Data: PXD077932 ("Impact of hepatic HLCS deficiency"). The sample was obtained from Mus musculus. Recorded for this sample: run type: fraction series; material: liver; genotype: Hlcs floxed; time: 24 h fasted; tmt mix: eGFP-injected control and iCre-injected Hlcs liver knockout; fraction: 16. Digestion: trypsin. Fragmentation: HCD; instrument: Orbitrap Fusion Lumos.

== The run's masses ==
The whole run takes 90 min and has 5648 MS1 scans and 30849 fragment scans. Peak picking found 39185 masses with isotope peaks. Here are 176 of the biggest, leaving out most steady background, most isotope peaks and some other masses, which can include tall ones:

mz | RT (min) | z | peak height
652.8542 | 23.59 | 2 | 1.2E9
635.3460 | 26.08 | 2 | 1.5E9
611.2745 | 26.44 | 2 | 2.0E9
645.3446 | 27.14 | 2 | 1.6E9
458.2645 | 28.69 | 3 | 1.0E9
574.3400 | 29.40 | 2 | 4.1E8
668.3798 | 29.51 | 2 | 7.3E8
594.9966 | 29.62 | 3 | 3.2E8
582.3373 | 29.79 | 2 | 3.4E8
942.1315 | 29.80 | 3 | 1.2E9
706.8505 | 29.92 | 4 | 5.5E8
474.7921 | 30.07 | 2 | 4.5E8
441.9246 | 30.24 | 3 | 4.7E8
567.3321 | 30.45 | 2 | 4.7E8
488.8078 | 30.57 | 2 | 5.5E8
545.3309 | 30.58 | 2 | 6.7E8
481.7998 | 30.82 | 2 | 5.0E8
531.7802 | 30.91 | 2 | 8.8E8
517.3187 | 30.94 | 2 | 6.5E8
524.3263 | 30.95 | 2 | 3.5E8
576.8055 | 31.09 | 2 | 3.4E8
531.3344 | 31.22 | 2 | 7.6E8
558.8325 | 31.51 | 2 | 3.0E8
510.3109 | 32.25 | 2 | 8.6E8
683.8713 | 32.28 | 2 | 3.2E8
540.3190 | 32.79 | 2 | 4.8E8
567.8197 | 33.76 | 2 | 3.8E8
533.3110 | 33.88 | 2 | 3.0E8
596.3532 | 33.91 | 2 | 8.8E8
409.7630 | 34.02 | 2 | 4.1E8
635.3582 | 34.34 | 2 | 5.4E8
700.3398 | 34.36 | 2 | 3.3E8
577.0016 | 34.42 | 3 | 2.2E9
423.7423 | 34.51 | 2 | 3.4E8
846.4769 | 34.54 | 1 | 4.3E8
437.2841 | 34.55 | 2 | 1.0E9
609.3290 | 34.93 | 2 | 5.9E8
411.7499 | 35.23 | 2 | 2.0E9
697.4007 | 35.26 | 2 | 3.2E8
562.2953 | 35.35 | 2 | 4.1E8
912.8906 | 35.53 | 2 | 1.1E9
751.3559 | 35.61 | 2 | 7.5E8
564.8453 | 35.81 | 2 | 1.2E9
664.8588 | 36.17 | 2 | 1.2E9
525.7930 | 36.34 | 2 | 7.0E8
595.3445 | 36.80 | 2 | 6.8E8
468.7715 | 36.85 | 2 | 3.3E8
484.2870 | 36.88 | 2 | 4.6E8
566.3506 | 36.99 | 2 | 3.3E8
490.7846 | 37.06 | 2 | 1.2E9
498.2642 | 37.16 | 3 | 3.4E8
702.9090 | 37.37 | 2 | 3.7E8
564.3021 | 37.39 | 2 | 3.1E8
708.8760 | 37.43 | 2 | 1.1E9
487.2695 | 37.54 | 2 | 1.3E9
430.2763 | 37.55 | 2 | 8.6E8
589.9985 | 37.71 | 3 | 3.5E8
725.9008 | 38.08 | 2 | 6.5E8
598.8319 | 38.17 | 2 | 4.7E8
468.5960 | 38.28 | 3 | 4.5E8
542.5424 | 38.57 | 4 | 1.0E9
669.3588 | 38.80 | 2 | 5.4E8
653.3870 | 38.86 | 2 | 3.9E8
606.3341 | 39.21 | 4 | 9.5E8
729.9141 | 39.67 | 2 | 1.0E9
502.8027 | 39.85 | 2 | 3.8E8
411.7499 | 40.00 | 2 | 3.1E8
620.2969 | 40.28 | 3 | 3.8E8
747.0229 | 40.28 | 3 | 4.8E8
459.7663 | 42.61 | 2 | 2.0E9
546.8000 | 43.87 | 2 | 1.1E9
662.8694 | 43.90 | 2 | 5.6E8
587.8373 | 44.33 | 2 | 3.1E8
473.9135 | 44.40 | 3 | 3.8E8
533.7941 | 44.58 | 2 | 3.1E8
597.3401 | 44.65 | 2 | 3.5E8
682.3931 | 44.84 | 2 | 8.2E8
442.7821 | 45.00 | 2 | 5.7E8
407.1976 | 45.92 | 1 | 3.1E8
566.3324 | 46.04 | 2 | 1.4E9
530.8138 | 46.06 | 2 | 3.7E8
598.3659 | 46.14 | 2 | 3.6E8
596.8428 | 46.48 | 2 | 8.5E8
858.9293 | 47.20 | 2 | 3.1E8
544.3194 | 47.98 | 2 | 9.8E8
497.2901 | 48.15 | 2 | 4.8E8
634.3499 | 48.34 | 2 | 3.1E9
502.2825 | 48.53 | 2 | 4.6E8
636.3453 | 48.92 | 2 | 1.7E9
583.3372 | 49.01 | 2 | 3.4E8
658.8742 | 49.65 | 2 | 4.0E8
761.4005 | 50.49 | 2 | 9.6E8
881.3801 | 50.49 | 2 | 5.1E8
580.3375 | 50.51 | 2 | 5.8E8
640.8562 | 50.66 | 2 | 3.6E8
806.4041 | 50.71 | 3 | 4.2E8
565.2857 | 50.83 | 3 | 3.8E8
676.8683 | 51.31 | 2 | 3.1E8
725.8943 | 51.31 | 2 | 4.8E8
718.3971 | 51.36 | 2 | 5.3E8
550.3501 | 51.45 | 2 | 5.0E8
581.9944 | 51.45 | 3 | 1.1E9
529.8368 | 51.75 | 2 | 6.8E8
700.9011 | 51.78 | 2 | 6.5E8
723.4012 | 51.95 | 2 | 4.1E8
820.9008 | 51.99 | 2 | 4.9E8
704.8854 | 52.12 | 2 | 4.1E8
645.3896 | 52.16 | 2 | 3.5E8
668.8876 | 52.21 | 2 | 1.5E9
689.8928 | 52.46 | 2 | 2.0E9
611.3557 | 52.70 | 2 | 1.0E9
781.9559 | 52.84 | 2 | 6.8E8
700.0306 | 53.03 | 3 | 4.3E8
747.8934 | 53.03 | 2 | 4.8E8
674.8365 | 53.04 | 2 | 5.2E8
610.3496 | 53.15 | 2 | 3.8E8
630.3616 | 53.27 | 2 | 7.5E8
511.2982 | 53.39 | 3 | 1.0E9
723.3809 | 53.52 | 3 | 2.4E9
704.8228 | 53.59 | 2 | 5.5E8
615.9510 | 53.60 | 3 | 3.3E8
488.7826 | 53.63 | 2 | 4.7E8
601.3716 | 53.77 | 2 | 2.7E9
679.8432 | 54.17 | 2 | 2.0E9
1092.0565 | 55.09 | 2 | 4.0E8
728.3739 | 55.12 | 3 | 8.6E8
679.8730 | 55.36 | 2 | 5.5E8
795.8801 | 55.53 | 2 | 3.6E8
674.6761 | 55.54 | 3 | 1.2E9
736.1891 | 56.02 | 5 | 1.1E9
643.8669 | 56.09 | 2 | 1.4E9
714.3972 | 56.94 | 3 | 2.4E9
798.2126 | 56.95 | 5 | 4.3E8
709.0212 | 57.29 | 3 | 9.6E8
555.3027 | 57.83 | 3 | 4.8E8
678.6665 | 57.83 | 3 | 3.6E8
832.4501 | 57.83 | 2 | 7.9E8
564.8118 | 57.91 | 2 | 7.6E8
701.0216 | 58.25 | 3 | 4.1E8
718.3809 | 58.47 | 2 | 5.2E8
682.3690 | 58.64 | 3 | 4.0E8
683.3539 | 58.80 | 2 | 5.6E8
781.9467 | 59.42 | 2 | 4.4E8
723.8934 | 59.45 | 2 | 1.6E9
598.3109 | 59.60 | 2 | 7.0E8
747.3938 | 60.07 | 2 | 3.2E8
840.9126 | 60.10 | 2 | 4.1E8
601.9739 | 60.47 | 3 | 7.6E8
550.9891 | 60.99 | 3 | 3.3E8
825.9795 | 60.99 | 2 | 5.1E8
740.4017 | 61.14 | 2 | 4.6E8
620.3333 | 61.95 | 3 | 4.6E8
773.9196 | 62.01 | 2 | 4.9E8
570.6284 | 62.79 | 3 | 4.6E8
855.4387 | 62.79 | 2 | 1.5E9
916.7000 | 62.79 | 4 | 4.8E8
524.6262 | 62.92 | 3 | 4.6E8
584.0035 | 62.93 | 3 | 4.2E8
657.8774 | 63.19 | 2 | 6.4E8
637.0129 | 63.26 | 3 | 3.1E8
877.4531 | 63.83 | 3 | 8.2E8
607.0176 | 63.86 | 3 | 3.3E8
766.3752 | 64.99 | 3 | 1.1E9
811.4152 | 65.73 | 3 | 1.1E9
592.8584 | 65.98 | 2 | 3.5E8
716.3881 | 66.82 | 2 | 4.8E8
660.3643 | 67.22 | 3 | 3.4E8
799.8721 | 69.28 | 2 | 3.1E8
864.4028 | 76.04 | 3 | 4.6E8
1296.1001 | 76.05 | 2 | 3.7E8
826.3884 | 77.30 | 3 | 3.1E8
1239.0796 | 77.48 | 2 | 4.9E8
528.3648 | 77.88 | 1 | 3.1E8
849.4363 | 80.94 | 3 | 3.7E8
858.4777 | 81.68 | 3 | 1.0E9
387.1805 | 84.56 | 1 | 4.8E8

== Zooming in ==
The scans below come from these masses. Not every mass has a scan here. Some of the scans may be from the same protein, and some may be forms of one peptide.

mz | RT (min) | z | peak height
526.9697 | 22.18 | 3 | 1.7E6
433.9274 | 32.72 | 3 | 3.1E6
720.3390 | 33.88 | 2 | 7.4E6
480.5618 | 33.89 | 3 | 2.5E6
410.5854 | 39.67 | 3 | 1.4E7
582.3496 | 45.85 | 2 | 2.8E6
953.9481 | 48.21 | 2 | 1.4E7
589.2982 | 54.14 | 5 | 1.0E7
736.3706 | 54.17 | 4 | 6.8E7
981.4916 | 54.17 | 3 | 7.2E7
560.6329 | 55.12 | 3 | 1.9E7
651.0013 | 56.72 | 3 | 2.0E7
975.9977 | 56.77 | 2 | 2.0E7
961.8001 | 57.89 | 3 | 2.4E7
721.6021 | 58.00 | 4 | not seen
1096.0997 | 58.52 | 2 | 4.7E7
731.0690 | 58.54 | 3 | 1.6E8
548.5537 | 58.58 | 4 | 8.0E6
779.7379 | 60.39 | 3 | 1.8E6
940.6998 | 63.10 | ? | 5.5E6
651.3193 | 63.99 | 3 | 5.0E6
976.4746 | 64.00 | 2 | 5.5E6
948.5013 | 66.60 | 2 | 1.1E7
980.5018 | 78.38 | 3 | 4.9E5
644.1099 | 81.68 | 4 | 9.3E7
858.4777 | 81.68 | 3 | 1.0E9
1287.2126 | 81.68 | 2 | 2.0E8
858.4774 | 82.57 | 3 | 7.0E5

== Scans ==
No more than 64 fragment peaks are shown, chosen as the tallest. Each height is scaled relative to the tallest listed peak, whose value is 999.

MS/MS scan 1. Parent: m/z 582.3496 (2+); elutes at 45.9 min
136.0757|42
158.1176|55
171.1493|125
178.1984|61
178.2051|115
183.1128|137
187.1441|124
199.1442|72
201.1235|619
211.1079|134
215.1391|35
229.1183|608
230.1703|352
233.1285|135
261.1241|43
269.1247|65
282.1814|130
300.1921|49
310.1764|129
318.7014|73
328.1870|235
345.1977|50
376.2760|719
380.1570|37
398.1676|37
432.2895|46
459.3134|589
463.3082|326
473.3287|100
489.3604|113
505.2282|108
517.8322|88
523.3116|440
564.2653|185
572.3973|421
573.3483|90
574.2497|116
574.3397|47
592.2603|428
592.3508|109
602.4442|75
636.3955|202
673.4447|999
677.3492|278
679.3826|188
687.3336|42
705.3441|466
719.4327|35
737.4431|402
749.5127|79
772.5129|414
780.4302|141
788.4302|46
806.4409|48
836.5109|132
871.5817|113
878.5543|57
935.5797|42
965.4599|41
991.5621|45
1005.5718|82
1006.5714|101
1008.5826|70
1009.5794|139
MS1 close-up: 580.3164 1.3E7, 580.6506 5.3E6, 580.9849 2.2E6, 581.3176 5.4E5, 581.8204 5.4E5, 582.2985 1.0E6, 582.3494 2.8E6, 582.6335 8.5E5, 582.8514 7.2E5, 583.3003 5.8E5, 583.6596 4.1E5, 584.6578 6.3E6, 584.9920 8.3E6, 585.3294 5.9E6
Assignment: EVVVTLM[Oxidation]K[TMT6plex] (very strong)
Peaks accounted for:
201.1235: a2
211.1079: b2-H2O
229.1183: b2
230.1703: cleaved tag
300.1921: a3
310.1764: b3-H2O
328.1870: b3
376.2760: y1
459.3134: y2-CH4SO
517.8322: y7++
523.3116: y2
572.3973: y3-CH4SO
573.3483: precursor-H2O++
636.3955: y3
673.4447: y4-CH4SO
719.4327: y4-H2O
737.4431: y4
772.5129: y5-CH4SO
788.4302: b7
836.5109: y5
871.5817: y6-CH4SO
935.5797: y6

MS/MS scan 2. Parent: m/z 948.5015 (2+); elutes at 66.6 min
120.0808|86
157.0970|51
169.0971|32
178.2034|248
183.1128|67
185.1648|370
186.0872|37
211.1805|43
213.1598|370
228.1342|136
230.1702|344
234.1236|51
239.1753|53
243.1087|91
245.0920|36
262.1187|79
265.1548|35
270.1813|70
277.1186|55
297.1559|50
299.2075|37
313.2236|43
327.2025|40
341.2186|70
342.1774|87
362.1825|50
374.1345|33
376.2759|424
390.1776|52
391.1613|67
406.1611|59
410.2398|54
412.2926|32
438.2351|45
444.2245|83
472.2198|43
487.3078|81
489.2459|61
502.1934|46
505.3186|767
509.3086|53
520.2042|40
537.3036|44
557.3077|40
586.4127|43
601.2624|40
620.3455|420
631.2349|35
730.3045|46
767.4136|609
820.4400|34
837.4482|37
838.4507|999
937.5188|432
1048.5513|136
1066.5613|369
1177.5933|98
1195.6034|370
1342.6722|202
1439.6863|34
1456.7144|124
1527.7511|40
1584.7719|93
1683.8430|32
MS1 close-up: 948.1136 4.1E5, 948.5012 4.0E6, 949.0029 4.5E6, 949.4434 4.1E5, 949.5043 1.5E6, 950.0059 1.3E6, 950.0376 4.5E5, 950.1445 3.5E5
Assignment: VLVGANFEEVAFDEK[TMT6plex] (very strong)
Peaks accounted for:
120.0808: F immonium
157.0970: internal-VG
185.1648: a2
186.0872: internal-AN
213.1598: b2
228.1342: internal-VGA
230.1702: cleaved tag
234.1236: internal-NF-CO
243.1087: internal-GAN
262.1187: internal-NF
270.1813: internal-LVG
277.1186: internal-FE
341.2186: internal-LVGA
342.1774: internal-VGAN
376.2759: y1
390.1776: internal-GANF
391.1613: internal-NFE
406.1611: internal-FEE
487.3078: y2-H2O
505.3186: y2
520.2042: internal-NFEE
537.3036: b6-NH3
620.3455: y3
767.4136: y4
820.4400: y5-H2O
838.4507: y5
937.5188: y6
1048.5513: y7-H2O
1066.5613: y7
1177.5933: y8-H2O
1195.6034: y8
1342.6722: y9
1439.6863: y10-NH3
1456.7144: y10
1527.7511: y11
1584.7719: y12
1683.8430: y13

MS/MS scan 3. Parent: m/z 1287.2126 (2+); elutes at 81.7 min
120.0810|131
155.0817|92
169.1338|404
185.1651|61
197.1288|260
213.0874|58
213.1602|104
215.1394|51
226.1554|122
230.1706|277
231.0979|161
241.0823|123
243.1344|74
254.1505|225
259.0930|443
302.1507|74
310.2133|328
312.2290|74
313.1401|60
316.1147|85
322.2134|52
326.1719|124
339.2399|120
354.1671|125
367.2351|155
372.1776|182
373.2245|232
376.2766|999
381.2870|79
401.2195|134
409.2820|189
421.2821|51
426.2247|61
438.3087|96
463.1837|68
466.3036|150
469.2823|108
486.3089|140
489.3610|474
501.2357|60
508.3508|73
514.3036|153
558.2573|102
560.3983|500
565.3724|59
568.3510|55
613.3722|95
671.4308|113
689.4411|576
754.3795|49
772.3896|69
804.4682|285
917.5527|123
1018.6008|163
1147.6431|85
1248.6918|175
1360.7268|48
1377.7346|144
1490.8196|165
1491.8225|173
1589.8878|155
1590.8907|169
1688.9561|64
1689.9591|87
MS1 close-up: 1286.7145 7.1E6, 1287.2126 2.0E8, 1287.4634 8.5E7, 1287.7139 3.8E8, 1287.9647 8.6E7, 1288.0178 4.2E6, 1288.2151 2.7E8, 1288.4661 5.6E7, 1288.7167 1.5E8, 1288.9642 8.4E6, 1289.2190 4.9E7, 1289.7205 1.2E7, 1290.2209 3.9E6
Assignment: EEIFGPVLVVLETETLDEAIK[TMT6plex] (very strong)
Peaks accounted for:
120.0810: F immonium
155.0817: internal-GP
169.1338: internal-PV-CO
185.1651: internal-VL-CO
197.1288: internal-PV
213.1602: internal-VL
215.1394: internal-TL
230.1706: cleaved tag
231.0979: a2
241.0823: b2-H2O
243.1344: internal-EI
254.1505: internal-GPV
259.0930: b2
302.1507: internal-FGP
310.2133: internal-PVL
312.2290: internal-VLV
316.1147: internal-DEA
354.1671: b3-H2O
367.2351: internal-GPVL
372.1776: b3
376.2766: y1
401.2195: internal-FGPV
409.2820: internal-PVLV
489.3610: y2
501.2357: b4-H2O
508.3508: internal-PVLVV
558.2573: b5-H2O
560.3983: y3
671.4308: y4-H2O
689.4411: y4
754.3795: b7-H2O
772.3896: b7
804.4682: y5
917.5527: y6
1018.6008: y7
1147.6431: y8
1248.6918: y9
1377.7346: y10
1490.8196: y11
1491.8225: y11 isotope
1589.8878: y12
1590.8907: y12 isotope
1688.9561: y13
1689.9591: y13 isotope

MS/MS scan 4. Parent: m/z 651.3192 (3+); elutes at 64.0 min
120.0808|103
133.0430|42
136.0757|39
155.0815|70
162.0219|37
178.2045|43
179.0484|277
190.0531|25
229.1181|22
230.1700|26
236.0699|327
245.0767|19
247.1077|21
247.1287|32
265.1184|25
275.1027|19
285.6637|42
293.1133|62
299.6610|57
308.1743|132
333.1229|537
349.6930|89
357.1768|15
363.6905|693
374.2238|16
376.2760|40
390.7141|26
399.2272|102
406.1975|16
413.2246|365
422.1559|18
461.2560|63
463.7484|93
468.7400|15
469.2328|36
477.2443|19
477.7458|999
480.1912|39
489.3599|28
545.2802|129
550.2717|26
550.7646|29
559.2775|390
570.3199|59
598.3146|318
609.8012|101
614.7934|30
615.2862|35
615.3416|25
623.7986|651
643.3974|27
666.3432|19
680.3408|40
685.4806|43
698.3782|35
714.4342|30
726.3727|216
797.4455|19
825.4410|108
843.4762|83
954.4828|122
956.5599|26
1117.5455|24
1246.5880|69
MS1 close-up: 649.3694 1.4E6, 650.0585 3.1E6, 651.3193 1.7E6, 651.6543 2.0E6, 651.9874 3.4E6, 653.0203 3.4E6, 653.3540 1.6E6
Assignment: [TMT6plex]-GSSHQVEYEILFPGC[Carbamidomethyl] (very strong)
Peaks accounted for:
120.0808: F immonium
133.0430: C(cam) immonium
136.0757: Y immonium
155.0815: internal-PG
179.0484: y1
229.1181: internal-VE
230.1700: cleaved tag
236.0699: y2
265.1184: internal-EY-CO
275.1027: internal-EY-H2O
293.1133: internal-EY
299.6610: b4++
333.1229: y3
357.1768: internal-QVE
363.6905: b5++
374.2238: b2
406.1975: internal-YEI
413.2246: b6++
422.1559: internal-EYE
461.2560: b3
468.7400: b7-H2O++
469.2328: b7-NH3++
477.7458: b7++
480.1912: y4
550.2717: b8-H2O++
550.7646: b8-NH3++
559.2775: b8++
570.3199: a4
598.3146: b4
614.7934: b9-H2O++
615.2862: b9-NH3++
623.7986: b9++
680.3408: b10++
698.3782: a5
726.3727: b5
797.4455: a6
825.4410: b6
954.4828: b7
1117.5455: b8
1246.5880: b9

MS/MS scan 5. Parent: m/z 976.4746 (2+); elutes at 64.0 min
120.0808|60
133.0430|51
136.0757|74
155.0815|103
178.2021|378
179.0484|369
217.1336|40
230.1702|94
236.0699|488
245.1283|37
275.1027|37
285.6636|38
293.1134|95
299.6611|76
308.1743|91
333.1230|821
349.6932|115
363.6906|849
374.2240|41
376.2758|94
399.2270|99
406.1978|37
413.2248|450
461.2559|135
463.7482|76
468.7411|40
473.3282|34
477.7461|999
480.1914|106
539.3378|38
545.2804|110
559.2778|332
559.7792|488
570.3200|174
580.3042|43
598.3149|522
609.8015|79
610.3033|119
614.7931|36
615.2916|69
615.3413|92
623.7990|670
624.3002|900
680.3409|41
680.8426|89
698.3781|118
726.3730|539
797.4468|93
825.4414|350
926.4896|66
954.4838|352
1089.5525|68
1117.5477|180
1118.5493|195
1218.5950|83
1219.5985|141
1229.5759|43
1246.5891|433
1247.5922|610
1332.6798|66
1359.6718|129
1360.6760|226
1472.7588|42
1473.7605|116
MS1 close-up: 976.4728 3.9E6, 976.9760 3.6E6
Same neutral mass as scan 4, in a different charge state and at about the same time. Recurring here: scan 4's b8++, b9, b9++, b10++, y1, y2, y3 and y4.
Assignment: [TMT6plex]-GSSHQVEYEILFPGC[Carbamidomethyl] (very strong)
Peaks accounted for:
120.0808: F immonium
133.0430: C(cam) immonium
136.0757: Y immonium
155.0815: internal-PG
179.0484: y1
217.1336: internal-FP-CO
230.1702: cleaved tag
236.0699: y2
245.1283: internal-FP
275.1027: internal-EY-H2O
293.1134: internal-EY
333.1230: y3
374.2240: b2
406.1978: internal-YEI
461.2559: b3
468.7411: b7-H2O++
477.7461: b7++
480.1914: y4
559.2778: b8++
570.3200: a4
580.3042: b4-H2O
598.3149: b4
614.7931: b9-H2O++
615.2916: b9-NH3++
623.7990: b9++
624.3002: b9++ isotope
680.3409: b10++
698.3781: a5
726.3730: b5
797.4468: a6
825.4414: b6
926.4896: a7
954.4838: b7
1089.5525: a8
1117.5477: b8
1118.5493: b8 isotope
1218.5950: a9
1246.5891: b9
1247.5922: b9 isotope
1359.6718: b10
1472.7588: b11

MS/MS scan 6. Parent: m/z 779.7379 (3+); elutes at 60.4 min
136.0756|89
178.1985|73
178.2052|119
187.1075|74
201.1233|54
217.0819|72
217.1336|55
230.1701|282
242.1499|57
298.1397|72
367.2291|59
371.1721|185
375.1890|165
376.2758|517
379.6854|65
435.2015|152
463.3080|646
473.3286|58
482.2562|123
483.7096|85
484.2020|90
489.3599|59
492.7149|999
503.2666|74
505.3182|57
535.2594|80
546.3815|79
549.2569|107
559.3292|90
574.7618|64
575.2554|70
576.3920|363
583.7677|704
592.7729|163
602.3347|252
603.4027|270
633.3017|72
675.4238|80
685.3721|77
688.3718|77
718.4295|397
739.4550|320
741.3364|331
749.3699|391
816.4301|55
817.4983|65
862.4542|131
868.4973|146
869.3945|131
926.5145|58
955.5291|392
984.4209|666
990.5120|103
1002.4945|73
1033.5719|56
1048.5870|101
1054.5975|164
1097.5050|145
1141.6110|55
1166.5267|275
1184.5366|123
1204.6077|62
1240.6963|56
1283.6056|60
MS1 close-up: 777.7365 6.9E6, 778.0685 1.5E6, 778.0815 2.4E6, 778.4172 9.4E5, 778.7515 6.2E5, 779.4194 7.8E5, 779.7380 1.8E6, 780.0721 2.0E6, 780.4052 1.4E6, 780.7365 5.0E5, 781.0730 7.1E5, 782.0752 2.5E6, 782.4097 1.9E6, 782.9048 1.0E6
Assignment: [TMT6plex]-HDSGDQDISVVSEYISK[TMT6plex] (very strong)
Peaks accounted for:
136.0756: Y immonium
187.1075: internal-SV
201.1233: internal-IS
217.0819: internal-SE
230.1701: cleaved tag
367.2291: b1
371.1721: b5++
376.2758: y1
435.2015: b6++
463.3080: y2
482.2562: b2
483.7096: b7-H2O++
484.2020: b7-NH3++
492.7149: b7++
549.2569: b8++
576.3920: y3
583.7677: b9-H2O++
592.7729: b9++
633.3017: b10-H2O++
739.4550: y4
741.3364: b5
868.4973: y5
869.3945: b6
955.5291: y6
984.4209: b7
1054.5975: y7
1097.5050: b8
1166.5267: b9-H2O
1184.5366: b9
1240.6963: y9
1283.6056: b10

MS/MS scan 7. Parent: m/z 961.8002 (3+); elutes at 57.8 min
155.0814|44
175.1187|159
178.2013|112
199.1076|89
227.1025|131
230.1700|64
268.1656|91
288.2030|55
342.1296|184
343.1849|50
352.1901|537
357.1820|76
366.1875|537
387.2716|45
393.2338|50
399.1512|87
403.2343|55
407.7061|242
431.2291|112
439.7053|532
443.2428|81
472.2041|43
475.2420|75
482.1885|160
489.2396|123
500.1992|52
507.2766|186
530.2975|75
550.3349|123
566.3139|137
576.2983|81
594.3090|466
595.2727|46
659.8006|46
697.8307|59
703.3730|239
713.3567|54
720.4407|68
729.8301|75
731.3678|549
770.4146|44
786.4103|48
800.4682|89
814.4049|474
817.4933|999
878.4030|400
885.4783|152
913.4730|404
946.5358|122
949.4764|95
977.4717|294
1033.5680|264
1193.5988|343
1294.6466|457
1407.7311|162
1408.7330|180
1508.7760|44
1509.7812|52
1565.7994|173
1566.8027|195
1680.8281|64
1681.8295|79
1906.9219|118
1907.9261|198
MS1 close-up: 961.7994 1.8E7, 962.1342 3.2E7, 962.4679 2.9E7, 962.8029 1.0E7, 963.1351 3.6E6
Assignment: [TMT6plex]-YNSHM[Oxidation]VPEDGTLTC[Carbamidomethyl]SEPGIYVLR (very strong)
Peaks accounted for:
155.0814: internal-PG
175.1187: y1
199.1076: internal-PE-CO
227.1025: internal-PE
230.1700: cleaved tag
268.1656: internal-PGI
288.2030: y2
342.1296: internal-PED
357.1820: b4-H2O++
366.1875: b4++
387.2716: y3
393.2338: b1
399.1512: internal-PEDG
431.2291: internal-PGIY
439.7053: b5++
489.2396: b6++
500.1992: internal-PEDGT
507.2766: b2
530.2975: internal-PGIYV
550.3349: y4
566.3139: a3
576.2983: b3-H2O
594.3090: b3
659.8006: b9++
703.3730: a4
713.3567: b4-H2O
720.4407: y6
729.8301: b11-H2O++
731.3678: b4
800.4682: y7-NH3
814.4049: b5-CH4SO
817.4933: y7
878.4030: b5
913.4730: b6-CH4SO
946.5358: y8
949.4764: a6
977.4717: b6
1033.5680: y9
1193.5988: y10
1294.6466: y11
1407.7311: y12
1408.7330: y12 isotope
1508.7760: y13
1509.7812: y13 isotope
1565.7994: y14
1566.8027: y14 isotope
1680.8281: y15
1681.8295: y15 isotope
1906.9219: y17
1907.9261: y17 isotope

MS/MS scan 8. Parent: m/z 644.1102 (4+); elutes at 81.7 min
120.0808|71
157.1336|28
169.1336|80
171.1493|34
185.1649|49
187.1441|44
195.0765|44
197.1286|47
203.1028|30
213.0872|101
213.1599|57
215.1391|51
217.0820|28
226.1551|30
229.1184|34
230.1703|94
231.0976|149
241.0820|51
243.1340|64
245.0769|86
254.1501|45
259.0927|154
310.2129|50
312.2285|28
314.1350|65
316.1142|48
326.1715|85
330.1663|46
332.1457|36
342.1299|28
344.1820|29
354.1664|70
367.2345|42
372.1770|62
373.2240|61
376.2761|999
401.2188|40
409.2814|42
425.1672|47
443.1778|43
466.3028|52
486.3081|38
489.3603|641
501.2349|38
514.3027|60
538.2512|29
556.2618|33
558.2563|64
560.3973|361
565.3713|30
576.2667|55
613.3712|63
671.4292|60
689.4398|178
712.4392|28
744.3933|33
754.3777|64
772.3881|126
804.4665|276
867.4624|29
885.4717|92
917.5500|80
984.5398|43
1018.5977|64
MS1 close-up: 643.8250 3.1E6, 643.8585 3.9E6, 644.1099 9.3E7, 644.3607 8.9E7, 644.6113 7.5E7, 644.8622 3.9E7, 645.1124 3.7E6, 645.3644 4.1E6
The same neutral mass as scan 3, at another charge and at about the same time. Shared peaks include that scan's b7, y1, y2, y3, y4, y5, y6 and y7.
Assignment: EEIFGPVLVVLETETLDEAIK[TMT6plex] (very strong)
Peaks accounted for:
120.0808: F immonium
169.1336: internal-PV-CO
185.1649: internal-VL-CO
187.1441: internal-TL-CO
197.1286: internal-PV
213.1599: internal-VL
215.1391: internal-TL
217.0820: internal-DE-CO
229.1184: internal-LD
230.1703: cleaved tag
231.0976: a2
241.0820: b2-H2O
243.1340: internal-EI
245.0769: internal-DE
254.1501: internal-GPV
259.0927: b2
310.2129: internal-PVL
312.2285: internal-VLV
314.1350: internal-TET-H2O
316.1142: internal-DEA
330.1663: internal-TLD
332.1457: internal-TET
344.1820: a3
354.1664: b3-H2O
367.2345: internal-GPVL
372.1770: b3
376.2761: y1
401.2188: internal-FGPV
409.2814: internal-PVLV
489.3603: y2
501.2349: b4-H2O
558.2563: b5-H2O
560.3973: y3
576.2667: b5
671.4292: y4-H2O
689.4398: y4
744.3933: a7
754.3777: b7-H2O
772.3881: b7
804.4665: y5
867.4624: b8-H2O
885.4717: b8
917.5500: y6
984.5398: b9
1018.5977: y7

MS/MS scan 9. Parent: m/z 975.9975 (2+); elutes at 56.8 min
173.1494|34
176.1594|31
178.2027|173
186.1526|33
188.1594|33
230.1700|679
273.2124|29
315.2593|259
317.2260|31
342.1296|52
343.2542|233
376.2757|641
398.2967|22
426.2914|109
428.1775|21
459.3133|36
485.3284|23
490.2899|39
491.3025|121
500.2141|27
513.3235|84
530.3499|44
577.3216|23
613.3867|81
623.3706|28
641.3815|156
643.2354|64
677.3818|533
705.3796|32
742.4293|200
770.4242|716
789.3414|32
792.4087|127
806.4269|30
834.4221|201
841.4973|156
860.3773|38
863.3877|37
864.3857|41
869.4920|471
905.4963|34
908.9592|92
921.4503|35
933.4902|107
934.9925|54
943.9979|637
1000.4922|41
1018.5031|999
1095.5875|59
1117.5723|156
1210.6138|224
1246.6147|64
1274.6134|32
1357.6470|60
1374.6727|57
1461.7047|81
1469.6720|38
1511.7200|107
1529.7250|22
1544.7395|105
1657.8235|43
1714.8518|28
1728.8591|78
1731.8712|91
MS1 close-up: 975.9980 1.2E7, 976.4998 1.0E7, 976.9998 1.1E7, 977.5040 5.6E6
Assignment: [TMT6plex]-LM[Oxidation]SQEVPEDWDK[TMT6plex] (very strong)
Peaks accounted for:
230.1700: cleaved tag
315.2593: a1
342.1296: internal-PED
343.2542: b1
376.2757: y1
426.2914: b2-CH4SO
490.2899: b2
491.3025: y2
513.3235: b3-CH4SO
577.3216: b3
641.3815: b4-CH4SO
643.2354: internal-PEDWD
677.3818: y3
705.3796: b4
770.4242: b5-CH4SO
792.4087: y4
806.4269: a5
834.4221: b5
869.4920: b6-CH4SO
905.4963: a6
921.4503: y5
933.4902: b6
943.9979: precursor-CH4SO++
1000.4922: y6-H2O
1018.5031: y6
1095.5875: b8-CH4SO
1117.5723: y7
1210.6138: b9-CH4SO
1246.6147: y8
1274.6134: b9
1357.6470: y9-NH3
1374.6727: y9
1461.7047: y10
1511.7200: b11-CH4SO
1544.7395: y11-CH4SO

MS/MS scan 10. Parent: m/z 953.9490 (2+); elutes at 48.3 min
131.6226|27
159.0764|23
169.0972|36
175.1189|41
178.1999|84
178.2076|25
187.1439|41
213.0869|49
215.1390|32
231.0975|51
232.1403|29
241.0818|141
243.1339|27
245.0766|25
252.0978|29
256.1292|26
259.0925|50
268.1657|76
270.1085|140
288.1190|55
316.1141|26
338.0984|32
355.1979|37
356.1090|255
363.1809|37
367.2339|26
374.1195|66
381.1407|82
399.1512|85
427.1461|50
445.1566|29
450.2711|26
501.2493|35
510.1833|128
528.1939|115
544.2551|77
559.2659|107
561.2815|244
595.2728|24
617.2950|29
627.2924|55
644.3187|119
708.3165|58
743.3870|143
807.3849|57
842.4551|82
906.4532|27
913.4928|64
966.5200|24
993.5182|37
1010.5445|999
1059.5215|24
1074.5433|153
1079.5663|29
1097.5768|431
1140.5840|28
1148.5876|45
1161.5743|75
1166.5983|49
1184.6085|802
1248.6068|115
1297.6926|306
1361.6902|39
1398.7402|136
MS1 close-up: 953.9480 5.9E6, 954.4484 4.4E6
Assignment: EEDATLSSPAVVM[Oxidation]PTMGR (very strong)
Peaks accounted for:
175.1189: y1
231.0975: a2
232.1403: y2
241.0818: b2-H2O
256.1292: internal-SPA
259.0925: b2
268.1657: internal-PAV
270.1085: internal-DAT-H2O
288.1190: internal-DAT
316.1141: internal-EDA
355.1979: internal-SPAV
356.1090: b3-H2O
363.1809: y3
367.2339: internal-PAVV
374.1195: b3
427.1461: b4-H2O
445.1566: b4
528.1939: b5-H2O
544.2551: y5-NH3
561.2815: y5
644.3187: y6-CH4SO
708.3165: y6
743.3870: y7-CH4SO
807.3849: y7
842.4551: y8-CH4SO
906.4532: y8
913.4928: y9-CH4SO
1010.5445: y10-CH4SO
1074.5433: y10
1097.5768: y11-CH4SO
1161.5743: y11
1184.6085: y12-CH4SO
1248.6068: y12
1297.6926: y13-CH4SO
1361.6902: y13
1398.7402: y14-CH4SO

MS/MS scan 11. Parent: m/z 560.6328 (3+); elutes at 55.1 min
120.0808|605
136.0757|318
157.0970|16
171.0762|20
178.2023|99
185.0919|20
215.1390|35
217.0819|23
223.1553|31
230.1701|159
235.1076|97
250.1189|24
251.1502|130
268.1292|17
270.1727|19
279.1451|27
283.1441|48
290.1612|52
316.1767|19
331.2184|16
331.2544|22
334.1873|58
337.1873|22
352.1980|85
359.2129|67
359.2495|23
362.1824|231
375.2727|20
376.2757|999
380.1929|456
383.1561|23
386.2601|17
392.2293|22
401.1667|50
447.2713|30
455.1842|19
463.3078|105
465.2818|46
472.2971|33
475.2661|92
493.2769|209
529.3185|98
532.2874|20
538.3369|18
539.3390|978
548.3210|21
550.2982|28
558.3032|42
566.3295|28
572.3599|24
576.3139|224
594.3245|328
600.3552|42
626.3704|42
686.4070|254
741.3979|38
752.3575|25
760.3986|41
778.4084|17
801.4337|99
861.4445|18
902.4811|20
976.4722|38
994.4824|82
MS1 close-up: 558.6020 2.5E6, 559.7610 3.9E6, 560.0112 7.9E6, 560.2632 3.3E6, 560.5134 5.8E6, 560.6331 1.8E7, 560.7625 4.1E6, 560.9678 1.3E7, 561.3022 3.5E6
Assignment: EIHLTPSTDFYK[TMT6plex] (very strong)
Peaks accounted for:
120.0808: F immonium
136.0757: Y immonium
157.0970: internal-PS-CO
185.0919: internal-PS
215.1390: a2
217.0819: internal-TD
223.1553: internal-IH-CO
230.1701: cleaved tag
251.1502: internal-IH
270.1727: y2++
337.1873: b6-H2O++
352.1980: a3
359.2495: y1-NH3
362.1824: b3-H2O
376.2757: y1
380.1929: b3
401.1667: internal-PSTD
465.2818: a4
475.2661: b4-H2O
493.2769: b4
539.3390: y2
566.3295: a5
576.3139: b5-H2O
594.3245: b5
686.4070: y3
760.3986: b7-H2O
778.4084: b7
801.4337: y4
861.4445: b8-H2O
902.4811: y5
976.4722: b9-H2O
994.4824: b9

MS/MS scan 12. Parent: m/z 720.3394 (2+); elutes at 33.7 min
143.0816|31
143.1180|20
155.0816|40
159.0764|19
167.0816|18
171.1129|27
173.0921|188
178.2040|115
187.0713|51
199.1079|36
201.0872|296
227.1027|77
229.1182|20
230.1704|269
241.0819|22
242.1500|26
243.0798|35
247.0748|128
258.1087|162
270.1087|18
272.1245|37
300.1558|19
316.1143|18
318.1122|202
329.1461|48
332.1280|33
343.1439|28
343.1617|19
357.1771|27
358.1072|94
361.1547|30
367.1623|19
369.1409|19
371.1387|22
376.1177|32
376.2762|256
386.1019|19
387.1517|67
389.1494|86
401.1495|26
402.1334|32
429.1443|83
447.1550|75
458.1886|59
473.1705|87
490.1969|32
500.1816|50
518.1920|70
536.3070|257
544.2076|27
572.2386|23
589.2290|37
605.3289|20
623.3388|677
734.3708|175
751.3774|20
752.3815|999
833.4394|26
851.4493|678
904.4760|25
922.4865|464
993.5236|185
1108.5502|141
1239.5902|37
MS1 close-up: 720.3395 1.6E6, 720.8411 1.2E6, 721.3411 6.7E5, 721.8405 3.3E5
Assignment: AEMDAAVESC[Carbamidomethyl]K[TMT6plex] (very strong)
Peaks accounted for:
143.0816: internal-AA
143.1180: internal-AV-CO
159.0764: internal-DA-CO
171.1129: internal-AV
173.0921: a2
187.0713: internal-DA
201.0872: b2
229.1182: internal-VE
230.1704: cleaved tag
242.1500: internal-AAV
247.0748: internal-MD
258.1087: internal-DAA
300.1558: internal-AVE
318.1122: internal-MDA
332.1280: b3
357.1771: internal-DAAV
358.1072: internal-EMD-H2O
376.1177: internal-EMD
376.2762: y1
389.1494: internal-MDAA
429.1443: b4-H2O
447.1550: b4
490.1969: a5
500.1816: b5-H2O
518.1920: b5
536.3070: y2
589.2290: b6
605.3289: y3-H2O
623.3388: y3
734.3708: y4-H2O
752.3815: y4
833.4394: y5-H2O
851.4493: y5
904.4760: y6-H2O
922.4865: y6
993.5236: y7
1108.5502: y8
1239.5902: y9

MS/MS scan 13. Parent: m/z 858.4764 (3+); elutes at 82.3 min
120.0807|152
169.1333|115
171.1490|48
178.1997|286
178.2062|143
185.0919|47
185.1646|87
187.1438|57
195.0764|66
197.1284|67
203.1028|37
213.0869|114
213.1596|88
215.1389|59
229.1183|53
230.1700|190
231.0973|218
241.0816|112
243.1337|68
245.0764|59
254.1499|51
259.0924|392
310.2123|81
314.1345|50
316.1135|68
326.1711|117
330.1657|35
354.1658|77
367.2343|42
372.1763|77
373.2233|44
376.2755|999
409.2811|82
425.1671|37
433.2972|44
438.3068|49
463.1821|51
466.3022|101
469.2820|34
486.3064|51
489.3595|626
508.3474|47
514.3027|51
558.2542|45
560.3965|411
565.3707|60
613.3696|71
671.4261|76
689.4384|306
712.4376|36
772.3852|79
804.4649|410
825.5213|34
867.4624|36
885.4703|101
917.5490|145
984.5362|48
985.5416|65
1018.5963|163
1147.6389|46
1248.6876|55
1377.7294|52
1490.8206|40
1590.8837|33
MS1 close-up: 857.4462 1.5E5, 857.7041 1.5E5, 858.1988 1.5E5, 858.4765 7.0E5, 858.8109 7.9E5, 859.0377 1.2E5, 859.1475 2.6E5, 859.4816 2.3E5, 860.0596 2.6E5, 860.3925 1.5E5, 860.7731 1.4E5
Same neutral mass as scan 3, at another charge. The peaks in common include that scan's y4, y5, y6, y7, y8, y9, y10 and y11.
Assignment: EEIFGPVLVVLETETLDEAIK[TMT6plex] (very strong)
Peaks accounted for:
120.0807: F immonium
169.1333: internal-PV-CO
185.1646: internal-VL-CO
187.1438: internal-TL-CO
197.1284: internal-PV
213.1596: internal-VL
215.1389: internal-TL
229.1183: internal-LD
230.1700: cleaved tag
231.0973: a2
241.0816: b2-H2O
243.1337: internal-EI
245.0764: internal-DE
254.1499: internal-GPV
259.0924: b2
310.2123: internal-PVL
316.1135: internal-DEA
330.1657: internal-TLD
354.1658: b3-H2O
367.2343: internal-GPVL
372.1763: b3
376.2755: y1
409.2811: internal-PVLV
489.3595: y2
508.3474: internal-PVLVV
558.2542: b5-H2O
560.3965: y3
671.4261: y4-H2O
689.4384: y4
772.3852: b7
804.4649: y5
867.4624: b8-H2O
885.4703: b8
917.5490: y6
984.5362: b9
1018.5963: y7
1147.6389: y8
1248.6876: y9
1377.7294: y10
1490.8206: y11

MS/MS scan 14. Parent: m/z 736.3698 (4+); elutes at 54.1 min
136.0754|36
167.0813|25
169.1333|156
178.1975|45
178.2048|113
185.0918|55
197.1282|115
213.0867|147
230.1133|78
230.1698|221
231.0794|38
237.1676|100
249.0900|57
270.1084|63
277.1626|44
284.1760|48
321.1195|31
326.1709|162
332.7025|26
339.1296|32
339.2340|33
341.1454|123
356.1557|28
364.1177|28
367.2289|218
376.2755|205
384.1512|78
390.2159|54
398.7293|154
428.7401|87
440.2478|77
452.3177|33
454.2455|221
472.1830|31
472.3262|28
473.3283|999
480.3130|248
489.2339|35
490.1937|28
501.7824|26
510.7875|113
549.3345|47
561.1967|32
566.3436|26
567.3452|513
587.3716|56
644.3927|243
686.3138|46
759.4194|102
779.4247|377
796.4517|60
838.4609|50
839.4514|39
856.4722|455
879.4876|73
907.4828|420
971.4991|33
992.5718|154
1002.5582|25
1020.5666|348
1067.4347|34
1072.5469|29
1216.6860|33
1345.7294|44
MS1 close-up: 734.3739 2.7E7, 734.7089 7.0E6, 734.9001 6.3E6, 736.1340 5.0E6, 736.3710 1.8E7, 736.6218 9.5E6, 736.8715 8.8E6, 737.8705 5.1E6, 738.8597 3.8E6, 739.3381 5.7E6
Assignment: [TMT6plex]-HISPDQLPVEYGGTM[Oxidation]TDPDGNPK[TMT6plex] (very strong)
Peaks accounted for:
136.0754: Y immonium
167.0813: internal-SP-H2O
169.1333: internal-PV-CO
185.0918: internal-SP
197.1282: internal-PV
213.0867: internal-PD
230.1698: cleaved tag
231.0794: internal-TM[Oxidation]-H2O
237.1676: y2++
249.0900: internal-TM[Oxidation]
270.1084: internal-PDG
284.1760: b3++
326.1709: internal-PVE
332.7025: b4++
339.2340: a1
341.1454: internal-PDQ
364.1177: internal-M[Oxidation]TD
367.2289: b1
376.2755: y1
384.1512: internal-PDGN
390.2159: b5++
428.7401: y6++
452.3177: a2
454.2455: b6++
473.3283: y2
480.3130: b2
489.2339: internal-PVEY
501.7824: b7-H2O++
510.7875: b7++
549.3345: b3-H2O
567.3452: b3
587.3716: y3
644.3927: y4
759.4194: y5
779.4247: b5
838.4609: y6-H2O
839.4514: y6-NH3
856.4722: y6
879.4876: a6
907.4828: b6
971.4991: y7
992.5718: a7
1002.5582: b7-H2O
1020.5666: b7
1072.5469: y8
1216.6860: b9
1345.7294: b10

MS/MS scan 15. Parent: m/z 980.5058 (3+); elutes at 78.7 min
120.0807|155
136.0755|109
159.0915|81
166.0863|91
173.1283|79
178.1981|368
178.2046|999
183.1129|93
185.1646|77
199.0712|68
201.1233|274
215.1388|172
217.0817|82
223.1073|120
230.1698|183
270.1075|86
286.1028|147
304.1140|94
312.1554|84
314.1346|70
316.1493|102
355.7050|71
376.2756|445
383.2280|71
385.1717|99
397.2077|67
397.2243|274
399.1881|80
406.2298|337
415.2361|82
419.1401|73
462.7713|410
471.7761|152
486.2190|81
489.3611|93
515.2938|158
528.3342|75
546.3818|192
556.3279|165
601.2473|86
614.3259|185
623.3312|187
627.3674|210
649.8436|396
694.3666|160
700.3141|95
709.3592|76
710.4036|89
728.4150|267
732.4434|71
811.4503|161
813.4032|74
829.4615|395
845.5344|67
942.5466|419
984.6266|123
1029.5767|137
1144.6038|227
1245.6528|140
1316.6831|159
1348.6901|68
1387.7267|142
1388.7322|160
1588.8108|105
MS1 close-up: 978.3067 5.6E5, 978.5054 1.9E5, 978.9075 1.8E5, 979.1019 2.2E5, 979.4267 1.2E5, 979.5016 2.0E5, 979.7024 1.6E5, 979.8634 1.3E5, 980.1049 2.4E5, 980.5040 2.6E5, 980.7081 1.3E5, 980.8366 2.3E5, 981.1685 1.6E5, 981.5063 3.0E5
Assignment: [TMT6plex]-TGPAATTLSDTAAAESLVDSSEVTVIGF (strong)
Peaks accounted for:
120.0807: F immonium
166.0863: y1
223.1073: y2
230.1698: cleaved tag
286.1028: internal-SDT-H2O
304.1140: internal-SDT
316.1493: internal-LSD
419.1401: internal-DSSE
528.3342: a4
556.3279: b4
627.3674: b5
710.4036: b6-H2O
728.4150: b6
811.4503: b7-H2O
829.4615: b7
942.5466: b8
1029.5767: b9
1144.6038: b10
1245.6528: b11
1316.6831: b12
1387.7267: b13
1388.7322: b13 isotope

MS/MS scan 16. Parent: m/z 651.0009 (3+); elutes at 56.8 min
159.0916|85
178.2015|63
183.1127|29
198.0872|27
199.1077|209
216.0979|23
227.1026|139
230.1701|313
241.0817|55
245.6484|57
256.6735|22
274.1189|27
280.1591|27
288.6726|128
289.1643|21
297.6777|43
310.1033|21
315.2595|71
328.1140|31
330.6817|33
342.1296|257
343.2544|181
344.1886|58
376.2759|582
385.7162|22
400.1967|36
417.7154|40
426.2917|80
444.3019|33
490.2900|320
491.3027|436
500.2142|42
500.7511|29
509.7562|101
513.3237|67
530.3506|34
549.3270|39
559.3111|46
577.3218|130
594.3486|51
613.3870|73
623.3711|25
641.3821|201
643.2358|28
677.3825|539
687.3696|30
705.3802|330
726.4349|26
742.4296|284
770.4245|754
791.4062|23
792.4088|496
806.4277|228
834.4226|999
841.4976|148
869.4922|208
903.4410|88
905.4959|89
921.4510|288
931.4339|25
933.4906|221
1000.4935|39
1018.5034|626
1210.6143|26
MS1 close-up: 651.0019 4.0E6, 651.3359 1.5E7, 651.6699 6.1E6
Same neutral mass as scan 9, in a different charge state and at about the same time. Shared peaks include scan 9's b5, b6, y1, y2, y3, y4, y5 and y6.
Assignment: [TMT6plex]-LM[Oxidation]SQEVPEDWDK[TMT6plex] (very strong)
Peaks accounted for:
159.0916: W immonium
198.0872: internal-SQ-H2O
199.1077: internal-PE-CO
216.0979: internal-SQ
227.1026: internal-PE
230.1701: cleaved tag
315.2595: a1
330.6817: y3-NH3++
342.1296: internal-PED
343.2544: b1
376.2759: y1
426.2917: b2-CH4SO
490.2900: b2
491.3027: y2
500.7511: y6-H2O++
509.7562: y6++
513.3237: b3-CH4SO
549.3270: a3
559.3111: b3-H2O
577.3218: b3
641.3821: b4-CH4SO
643.2358: internal-PEDWD
677.3825: y3
687.3696: b4-H2O
705.3802: b4
770.4245: b5-CH4SO
792.4088: y4
806.4277: a5
834.4226: b5
869.4922: b6-CH4SO
903.4410: y5-H2O
905.4959: a6
921.4510: y5
933.4906: b6
1000.4935: y6-H2O
1018.5034: y6
1210.6143: b9-CH4SO

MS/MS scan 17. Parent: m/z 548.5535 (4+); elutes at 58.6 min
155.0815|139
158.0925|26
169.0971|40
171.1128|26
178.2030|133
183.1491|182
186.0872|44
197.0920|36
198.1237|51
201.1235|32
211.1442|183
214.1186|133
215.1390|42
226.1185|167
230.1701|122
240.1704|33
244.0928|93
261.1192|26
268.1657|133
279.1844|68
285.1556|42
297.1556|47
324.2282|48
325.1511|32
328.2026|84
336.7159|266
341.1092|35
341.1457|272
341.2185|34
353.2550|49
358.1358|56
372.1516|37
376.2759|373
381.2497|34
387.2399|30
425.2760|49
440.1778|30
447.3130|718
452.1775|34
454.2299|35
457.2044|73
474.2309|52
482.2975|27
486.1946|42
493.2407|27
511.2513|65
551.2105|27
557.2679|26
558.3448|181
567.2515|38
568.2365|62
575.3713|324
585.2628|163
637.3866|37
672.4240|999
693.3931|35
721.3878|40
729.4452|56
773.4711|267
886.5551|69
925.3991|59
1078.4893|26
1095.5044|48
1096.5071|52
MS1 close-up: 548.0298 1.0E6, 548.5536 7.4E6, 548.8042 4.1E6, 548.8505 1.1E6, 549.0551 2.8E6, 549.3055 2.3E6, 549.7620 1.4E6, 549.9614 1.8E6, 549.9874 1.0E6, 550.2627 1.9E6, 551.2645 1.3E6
Assignment: VNAGDQPGADLGPLITPQAK[TMT6plex] (very strong)
Peaks accounted for:
155.0815: internal-PG
158.0925: internal-NA-CO
171.1128: internal-LG
183.1491: internal-PL-CO
186.0872: internal-NA
197.0920: b2-NH3
198.1237: internal-QP-CO
211.1442: internal-PL
214.1186: b2
215.1390: internal-IT
226.1185: internal-QP
230.1701: cleaved tag
244.0928: internal-DQ
268.1657: internal-LGP
285.1556: b3
297.1556: internal-PQA
324.2282: internal-PLI
325.1511: b4-NH3
328.2026: y4-NH3++
336.7159: y4++
341.1457: internal-DQP
358.1358: internal-NAGD
372.1516: internal-AGDQ
376.2759: y1
381.2497: internal-LGPL
387.2399: y5++
425.2760: internal-PLIT
440.1778: b5-NH3
447.3130: y2
454.2299: internal-PGADL
457.2044: b5
511.2513: internal-PGADLG
557.2679: a6
558.3448: y3-NH3
567.2515: b6-H2O
568.2365: b6-NH3
575.3713: y3
585.2628: b6
672.4240: y4
773.4711: y5
886.5551: y6
925.3991: b10
1078.4893: b12-NH3
1095.5044: b12
1096.5071: b12 isotope

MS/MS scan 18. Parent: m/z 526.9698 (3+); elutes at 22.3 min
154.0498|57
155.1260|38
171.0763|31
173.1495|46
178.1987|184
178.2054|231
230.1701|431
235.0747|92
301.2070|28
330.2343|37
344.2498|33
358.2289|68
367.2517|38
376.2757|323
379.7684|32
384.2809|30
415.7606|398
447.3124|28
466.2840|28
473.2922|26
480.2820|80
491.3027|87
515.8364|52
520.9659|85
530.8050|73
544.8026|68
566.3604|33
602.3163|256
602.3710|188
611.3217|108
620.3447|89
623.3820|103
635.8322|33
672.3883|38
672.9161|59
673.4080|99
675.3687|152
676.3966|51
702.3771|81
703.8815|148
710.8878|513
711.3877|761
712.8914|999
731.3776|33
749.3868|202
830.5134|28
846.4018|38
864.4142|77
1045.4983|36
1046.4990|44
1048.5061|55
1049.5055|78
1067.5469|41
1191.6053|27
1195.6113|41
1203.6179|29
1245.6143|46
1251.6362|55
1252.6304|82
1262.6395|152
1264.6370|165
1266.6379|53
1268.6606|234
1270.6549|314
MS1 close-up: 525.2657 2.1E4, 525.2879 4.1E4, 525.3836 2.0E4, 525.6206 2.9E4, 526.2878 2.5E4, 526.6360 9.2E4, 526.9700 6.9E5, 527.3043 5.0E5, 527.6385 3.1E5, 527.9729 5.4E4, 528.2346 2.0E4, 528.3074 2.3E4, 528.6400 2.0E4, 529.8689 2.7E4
Assignment: [TMT6plex]-QK[TMT6plex]DEEDK[TMT6plex] (very strong)
Peaks accounted for:
230.1701: cleaved tag
330.2343: a1
358.2289: b1
376.2757: y1
415.7606: b3++
473.2922: y2-H2O
480.2820: b4++
491.3027: y2
520.9659: precursor-H2O+++
544.8026: b5++
602.3163: b6++
620.3447: y3
731.3776: y4-H2O
749.3868: y4
830.5134: b3
846.4018: y5-H2O
864.4142: y5
1203.6179: b6

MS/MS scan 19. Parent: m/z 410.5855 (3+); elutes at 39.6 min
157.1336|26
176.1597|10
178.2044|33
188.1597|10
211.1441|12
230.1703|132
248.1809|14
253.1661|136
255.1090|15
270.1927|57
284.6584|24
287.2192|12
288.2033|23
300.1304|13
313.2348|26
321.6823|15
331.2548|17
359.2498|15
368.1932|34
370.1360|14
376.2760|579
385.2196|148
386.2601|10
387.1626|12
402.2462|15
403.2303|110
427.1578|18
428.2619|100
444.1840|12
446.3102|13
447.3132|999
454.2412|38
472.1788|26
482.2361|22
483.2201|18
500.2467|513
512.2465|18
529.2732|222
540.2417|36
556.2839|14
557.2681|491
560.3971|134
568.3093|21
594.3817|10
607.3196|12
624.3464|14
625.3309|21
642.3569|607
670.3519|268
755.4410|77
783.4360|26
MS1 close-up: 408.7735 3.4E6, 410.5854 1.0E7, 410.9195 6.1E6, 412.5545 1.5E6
Assignment: not identified

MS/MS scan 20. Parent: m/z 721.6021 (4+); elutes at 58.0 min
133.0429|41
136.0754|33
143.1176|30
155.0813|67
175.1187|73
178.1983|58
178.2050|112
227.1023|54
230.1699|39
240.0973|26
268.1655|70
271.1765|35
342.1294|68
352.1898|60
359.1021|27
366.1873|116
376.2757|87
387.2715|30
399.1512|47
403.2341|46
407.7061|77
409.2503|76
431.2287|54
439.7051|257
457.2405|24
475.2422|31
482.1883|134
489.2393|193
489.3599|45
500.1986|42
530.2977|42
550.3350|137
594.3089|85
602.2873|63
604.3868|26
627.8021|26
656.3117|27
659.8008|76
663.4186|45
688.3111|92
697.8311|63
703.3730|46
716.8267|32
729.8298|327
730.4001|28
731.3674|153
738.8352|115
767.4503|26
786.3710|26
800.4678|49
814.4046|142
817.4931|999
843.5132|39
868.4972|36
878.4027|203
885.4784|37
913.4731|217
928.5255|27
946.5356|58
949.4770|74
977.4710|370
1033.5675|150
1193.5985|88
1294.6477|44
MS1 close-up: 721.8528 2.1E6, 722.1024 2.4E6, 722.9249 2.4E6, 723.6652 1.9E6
Same neutral mass as scan 7, in a different charge state and at about the same time. Recurring here: scan 7's y1, y3, y4, y7, y8, y9, y10 and y11.
Assignment: [TMT6plex]-YNSHM[Oxidation]VPEDGTLTC[Carbamidomethyl]SEPGIYVLR (very strong)
Peaks accounted for:
133.0429: C(cam) immonium
136.0754: Y immonium
155.0813: internal-PG
175.1187: y1
227.1023: internal-PE
230.1699: cleaved tag
268.1655: internal-PGI
271.1765: y2-NH3
342.1294: internal-PED
366.1873: b4++
387.2715: y3
399.1512: internal-PEDG
409.2503: y7++
431.2287: internal-PGIY
439.7051: b5++
489.2393: b6++
500.1986: internal-PEDGT
530.2977: internal-PGIYV
550.3350: y4
594.3089: b3
602.2873: b8++
659.8008: b9++
663.4186: y5
688.3111: b10++
703.3730: a4
729.8298: b11-H2O++
731.3674: b4
738.8352: b11++
786.3710: b12-H2O++
800.4678: y7-NH3
814.4046: b5-CH4SO
817.4931: y7
878.4027: b5
913.4731: b6-CH4SO
928.5255: y8-H2O
946.5356: y8
949.4770: a6
977.4710: b6
1033.5675: y9
1193.5985: y10
1294.6477: y11

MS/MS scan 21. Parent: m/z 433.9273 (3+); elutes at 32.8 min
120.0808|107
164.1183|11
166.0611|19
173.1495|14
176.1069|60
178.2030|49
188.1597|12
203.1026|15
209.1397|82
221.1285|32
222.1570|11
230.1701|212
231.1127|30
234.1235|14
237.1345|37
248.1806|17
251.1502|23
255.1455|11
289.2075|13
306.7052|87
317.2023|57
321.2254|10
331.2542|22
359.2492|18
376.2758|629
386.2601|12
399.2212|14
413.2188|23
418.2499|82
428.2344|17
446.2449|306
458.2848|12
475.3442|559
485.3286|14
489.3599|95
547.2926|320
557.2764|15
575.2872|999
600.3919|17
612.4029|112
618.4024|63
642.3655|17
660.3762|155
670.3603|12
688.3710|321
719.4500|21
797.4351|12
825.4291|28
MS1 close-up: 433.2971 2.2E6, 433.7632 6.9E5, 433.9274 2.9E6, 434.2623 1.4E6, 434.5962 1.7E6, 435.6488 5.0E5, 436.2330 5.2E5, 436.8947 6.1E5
Assignment: [TMT6plex]-SEEIHVK[TMT6plex] (very strong)
Peaks accounted for:
209.1397: internal-HV-CO
230.1701: cleaved tag
237.1345: internal-HV
251.1502: internal-IH
289.2075: a1
306.7052: y3++
317.2023: b1
359.2492: y1-NH3
376.2758: y1
413.2188: b5++
418.2499: a2
428.2344: b2-H2O
446.2449: b2
475.3442: y2
547.2926: a3
557.2764: b3-H2O
575.2872: b3
612.4029: y3
660.3762: a4
670.3603: b4-H2O
688.3710: b4
797.4351: a5
825.4291: b5

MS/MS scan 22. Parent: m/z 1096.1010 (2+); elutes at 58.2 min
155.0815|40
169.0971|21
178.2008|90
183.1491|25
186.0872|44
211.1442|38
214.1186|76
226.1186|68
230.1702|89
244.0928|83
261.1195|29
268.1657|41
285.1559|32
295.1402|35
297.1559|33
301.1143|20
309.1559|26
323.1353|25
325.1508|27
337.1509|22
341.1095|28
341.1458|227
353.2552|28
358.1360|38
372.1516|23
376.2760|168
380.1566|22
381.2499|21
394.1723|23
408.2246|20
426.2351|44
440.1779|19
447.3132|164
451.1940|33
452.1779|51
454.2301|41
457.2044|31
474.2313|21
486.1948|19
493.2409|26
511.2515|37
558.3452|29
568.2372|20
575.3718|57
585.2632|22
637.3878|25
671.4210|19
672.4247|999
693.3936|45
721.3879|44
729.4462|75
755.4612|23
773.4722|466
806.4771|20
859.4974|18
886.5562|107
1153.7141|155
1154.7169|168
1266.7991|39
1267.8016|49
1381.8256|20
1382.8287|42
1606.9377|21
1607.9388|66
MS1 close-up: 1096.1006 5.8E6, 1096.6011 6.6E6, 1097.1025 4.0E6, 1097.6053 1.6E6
Same neutral mass as scan 17, at another charge and at about the same time. Recurring here: that scan's b5, b6, y1, y2, y3, y4, y5 and y6.
Assignment: VNAGDQPGADLGPLITPQAK[TMT6plex] (very strong)
Peaks accounted for:
155.0815: internal-PG
183.1491: internal-PL-CO
186.0872: internal-NA
211.1442: internal-PL
214.1186: b2
226.1186: internal-QP
230.1702: cleaved tag
244.0928: internal-DQ
268.1657: internal-LGP
285.1559: b3
297.1559: internal-PQA
301.1143: internal-GDQ
325.1508: b4-NH3
341.1458: internal-DQP
358.1360: internal-NAGD
372.1516: internal-AGDQ
376.2760: y1
381.2499: internal-LGPL
440.1779: b5-NH3
447.3132: y2
454.2301: internal-PGADL
457.2044: b5
511.2515: internal-PGADLG
558.3452: y3-NH3
568.2372: b6-NH3
575.3718: y3
585.2632: b6
672.4247: y4
755.4612: y5-H2O
773.4722: y5
886.5562: y6
1153.7141: y9
1154.7169: y9 isotope
1266.7991: y10
1267.8016: y10 isotope
1381.8256: y11
1606.9377: y14

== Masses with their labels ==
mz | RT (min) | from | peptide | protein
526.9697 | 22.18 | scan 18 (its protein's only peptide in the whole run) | [TMT6plex]-QK[TMT6plex]DEEDK[TMT6plex] | Aip (rests on one peptide)
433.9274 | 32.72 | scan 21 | [TMT6plex]-SEEIHVK[TMT6plex] | Vps13c
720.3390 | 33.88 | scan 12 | AEMDAAVESC[Carbamidomethyl]K[TMT6plex] | Aldh6a1
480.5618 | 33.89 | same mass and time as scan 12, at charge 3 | AEMDAAVESC[Carbamidomethyl]K[TMT6plex] | Aldh6a1
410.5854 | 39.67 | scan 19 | unknown | -
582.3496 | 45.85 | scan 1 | EVVVTLM[Oxidation]K[TMT6plex] | Vps13c
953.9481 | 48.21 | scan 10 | EEDATLSSPAVVM[Oxidation]PTMGR | Aldh6a1
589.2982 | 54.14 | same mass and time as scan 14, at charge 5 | [TMT6plex]-HISPDQLPVEYGGTM[Oxidation]TDPDGNPK[TMT6plex] | Sec14l2
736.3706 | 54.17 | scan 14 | [TMT6plex]-HISPDQLPVEYGGTM[Oxidation]TDPDGNPK[TMT6plex] | Sec14l2
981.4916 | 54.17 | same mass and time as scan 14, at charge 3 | [TMT6plex]-HISPDQLPVEYGGTM[Oxidation]TDPDGNPK[TMT6plex] | Sec14l2
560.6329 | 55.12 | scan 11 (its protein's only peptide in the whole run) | EIHLTPSTDFYK[TMT6plex] | Sec24a (rests on one peptide)
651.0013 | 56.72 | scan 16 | [TMT6plex]-LM[Oxidation]SQEVPEDWDK[TMT6plex] | P4hb
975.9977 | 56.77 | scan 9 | [TMT6plex]-LM[Oxidation]SQEVPEDWDK[TMT6plex] | P4hb
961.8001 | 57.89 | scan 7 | [TMT6plex]-YNSHM[Oxidation]VPEDGTLTC[Carbamidomethyl]SEPGIYVLR | Sec14l2
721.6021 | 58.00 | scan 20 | [TMT6plex]-YNSHM[Oxidation]VPEDGTLTC[Carbamidomethyl]SEPGIYVLR | Sec14l2
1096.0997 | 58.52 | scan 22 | VNAGDQPGADLGPLITPQAK[TMT6plex] | Aldh6a1
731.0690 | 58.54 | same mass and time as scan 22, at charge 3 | VNAGDQPGADLGPLITPQAK[TMT6plex] | Aldh6a1
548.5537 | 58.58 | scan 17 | VNAGDQPGADLGPLITPQAK[TMT6plex] | Aldh6a1
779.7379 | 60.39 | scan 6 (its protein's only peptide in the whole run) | [TMT6plex]-HDSGDQDISVVSEYISK[TMT6plex] | Nt5e (rests on one peptide)
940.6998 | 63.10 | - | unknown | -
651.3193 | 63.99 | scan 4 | [TMT6plex]-GSSHQVEYEILFPGC[Carbamidomethyl] | Sec14l2
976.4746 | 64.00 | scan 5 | [TMT6plex]-GSSHQVEYEILFPGC[Carbamidomethyl] | Sec14l2
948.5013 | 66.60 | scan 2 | VLVGANFEEVAFDEK[TMT6plex] | P4hb
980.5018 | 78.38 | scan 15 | [TMT6plex]-TGPAATTLSDTAAAESLVDSSEVTVIGF | P4hb
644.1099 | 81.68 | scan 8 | EEIFGPVLVVLETETLDEAIK[TMT6plex] | Aldh6a1
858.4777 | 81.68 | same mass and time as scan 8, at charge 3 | EEIFGPVLVVLETETLDEAIK[TMT6plex] | Aldh6a1
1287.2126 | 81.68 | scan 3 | EEIFGPVLVVLETETLDEAIK[TMT6plex] | Aldh6a1
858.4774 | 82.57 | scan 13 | EEIFGPVLVVLETETLDEAIK[TMT6plex] | Aldh6a1

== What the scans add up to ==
- Scans 1 and 21: 2 peptides of Intermembrane lipid transfer protein VPS13C (Vps13c, Q8BX70). These scans cover residues 1431-1438 and 2781-2787 of its 3748 residues.
- Scans 2, 9, 15 and 16: 3 peptides of Protein disulfide-isomerase (P4hb, P09103). These scans cover residues 135-162, 357-368 and 373-387 of its 509 residues.
- Scans 3, 8, 10, 12, 13, 17 and 22: 4 peptides of Methylmalonate-semialdehyde/malonate-semialdehyde dehydrogenase [acylating], mitochondrial (Aldh6a1, Q9EQ20). These scans cover residues 77-87, 345-364, 416-436 and 518-535 of its 535 residues.
- Scans 4, 5, 7, 14 and 20: 3 peptides of SEC14-like protein 2 (Sec14l2, Q99J08). These scans cover residues 231-253, 287-301 and 342-364 of its 403 residues.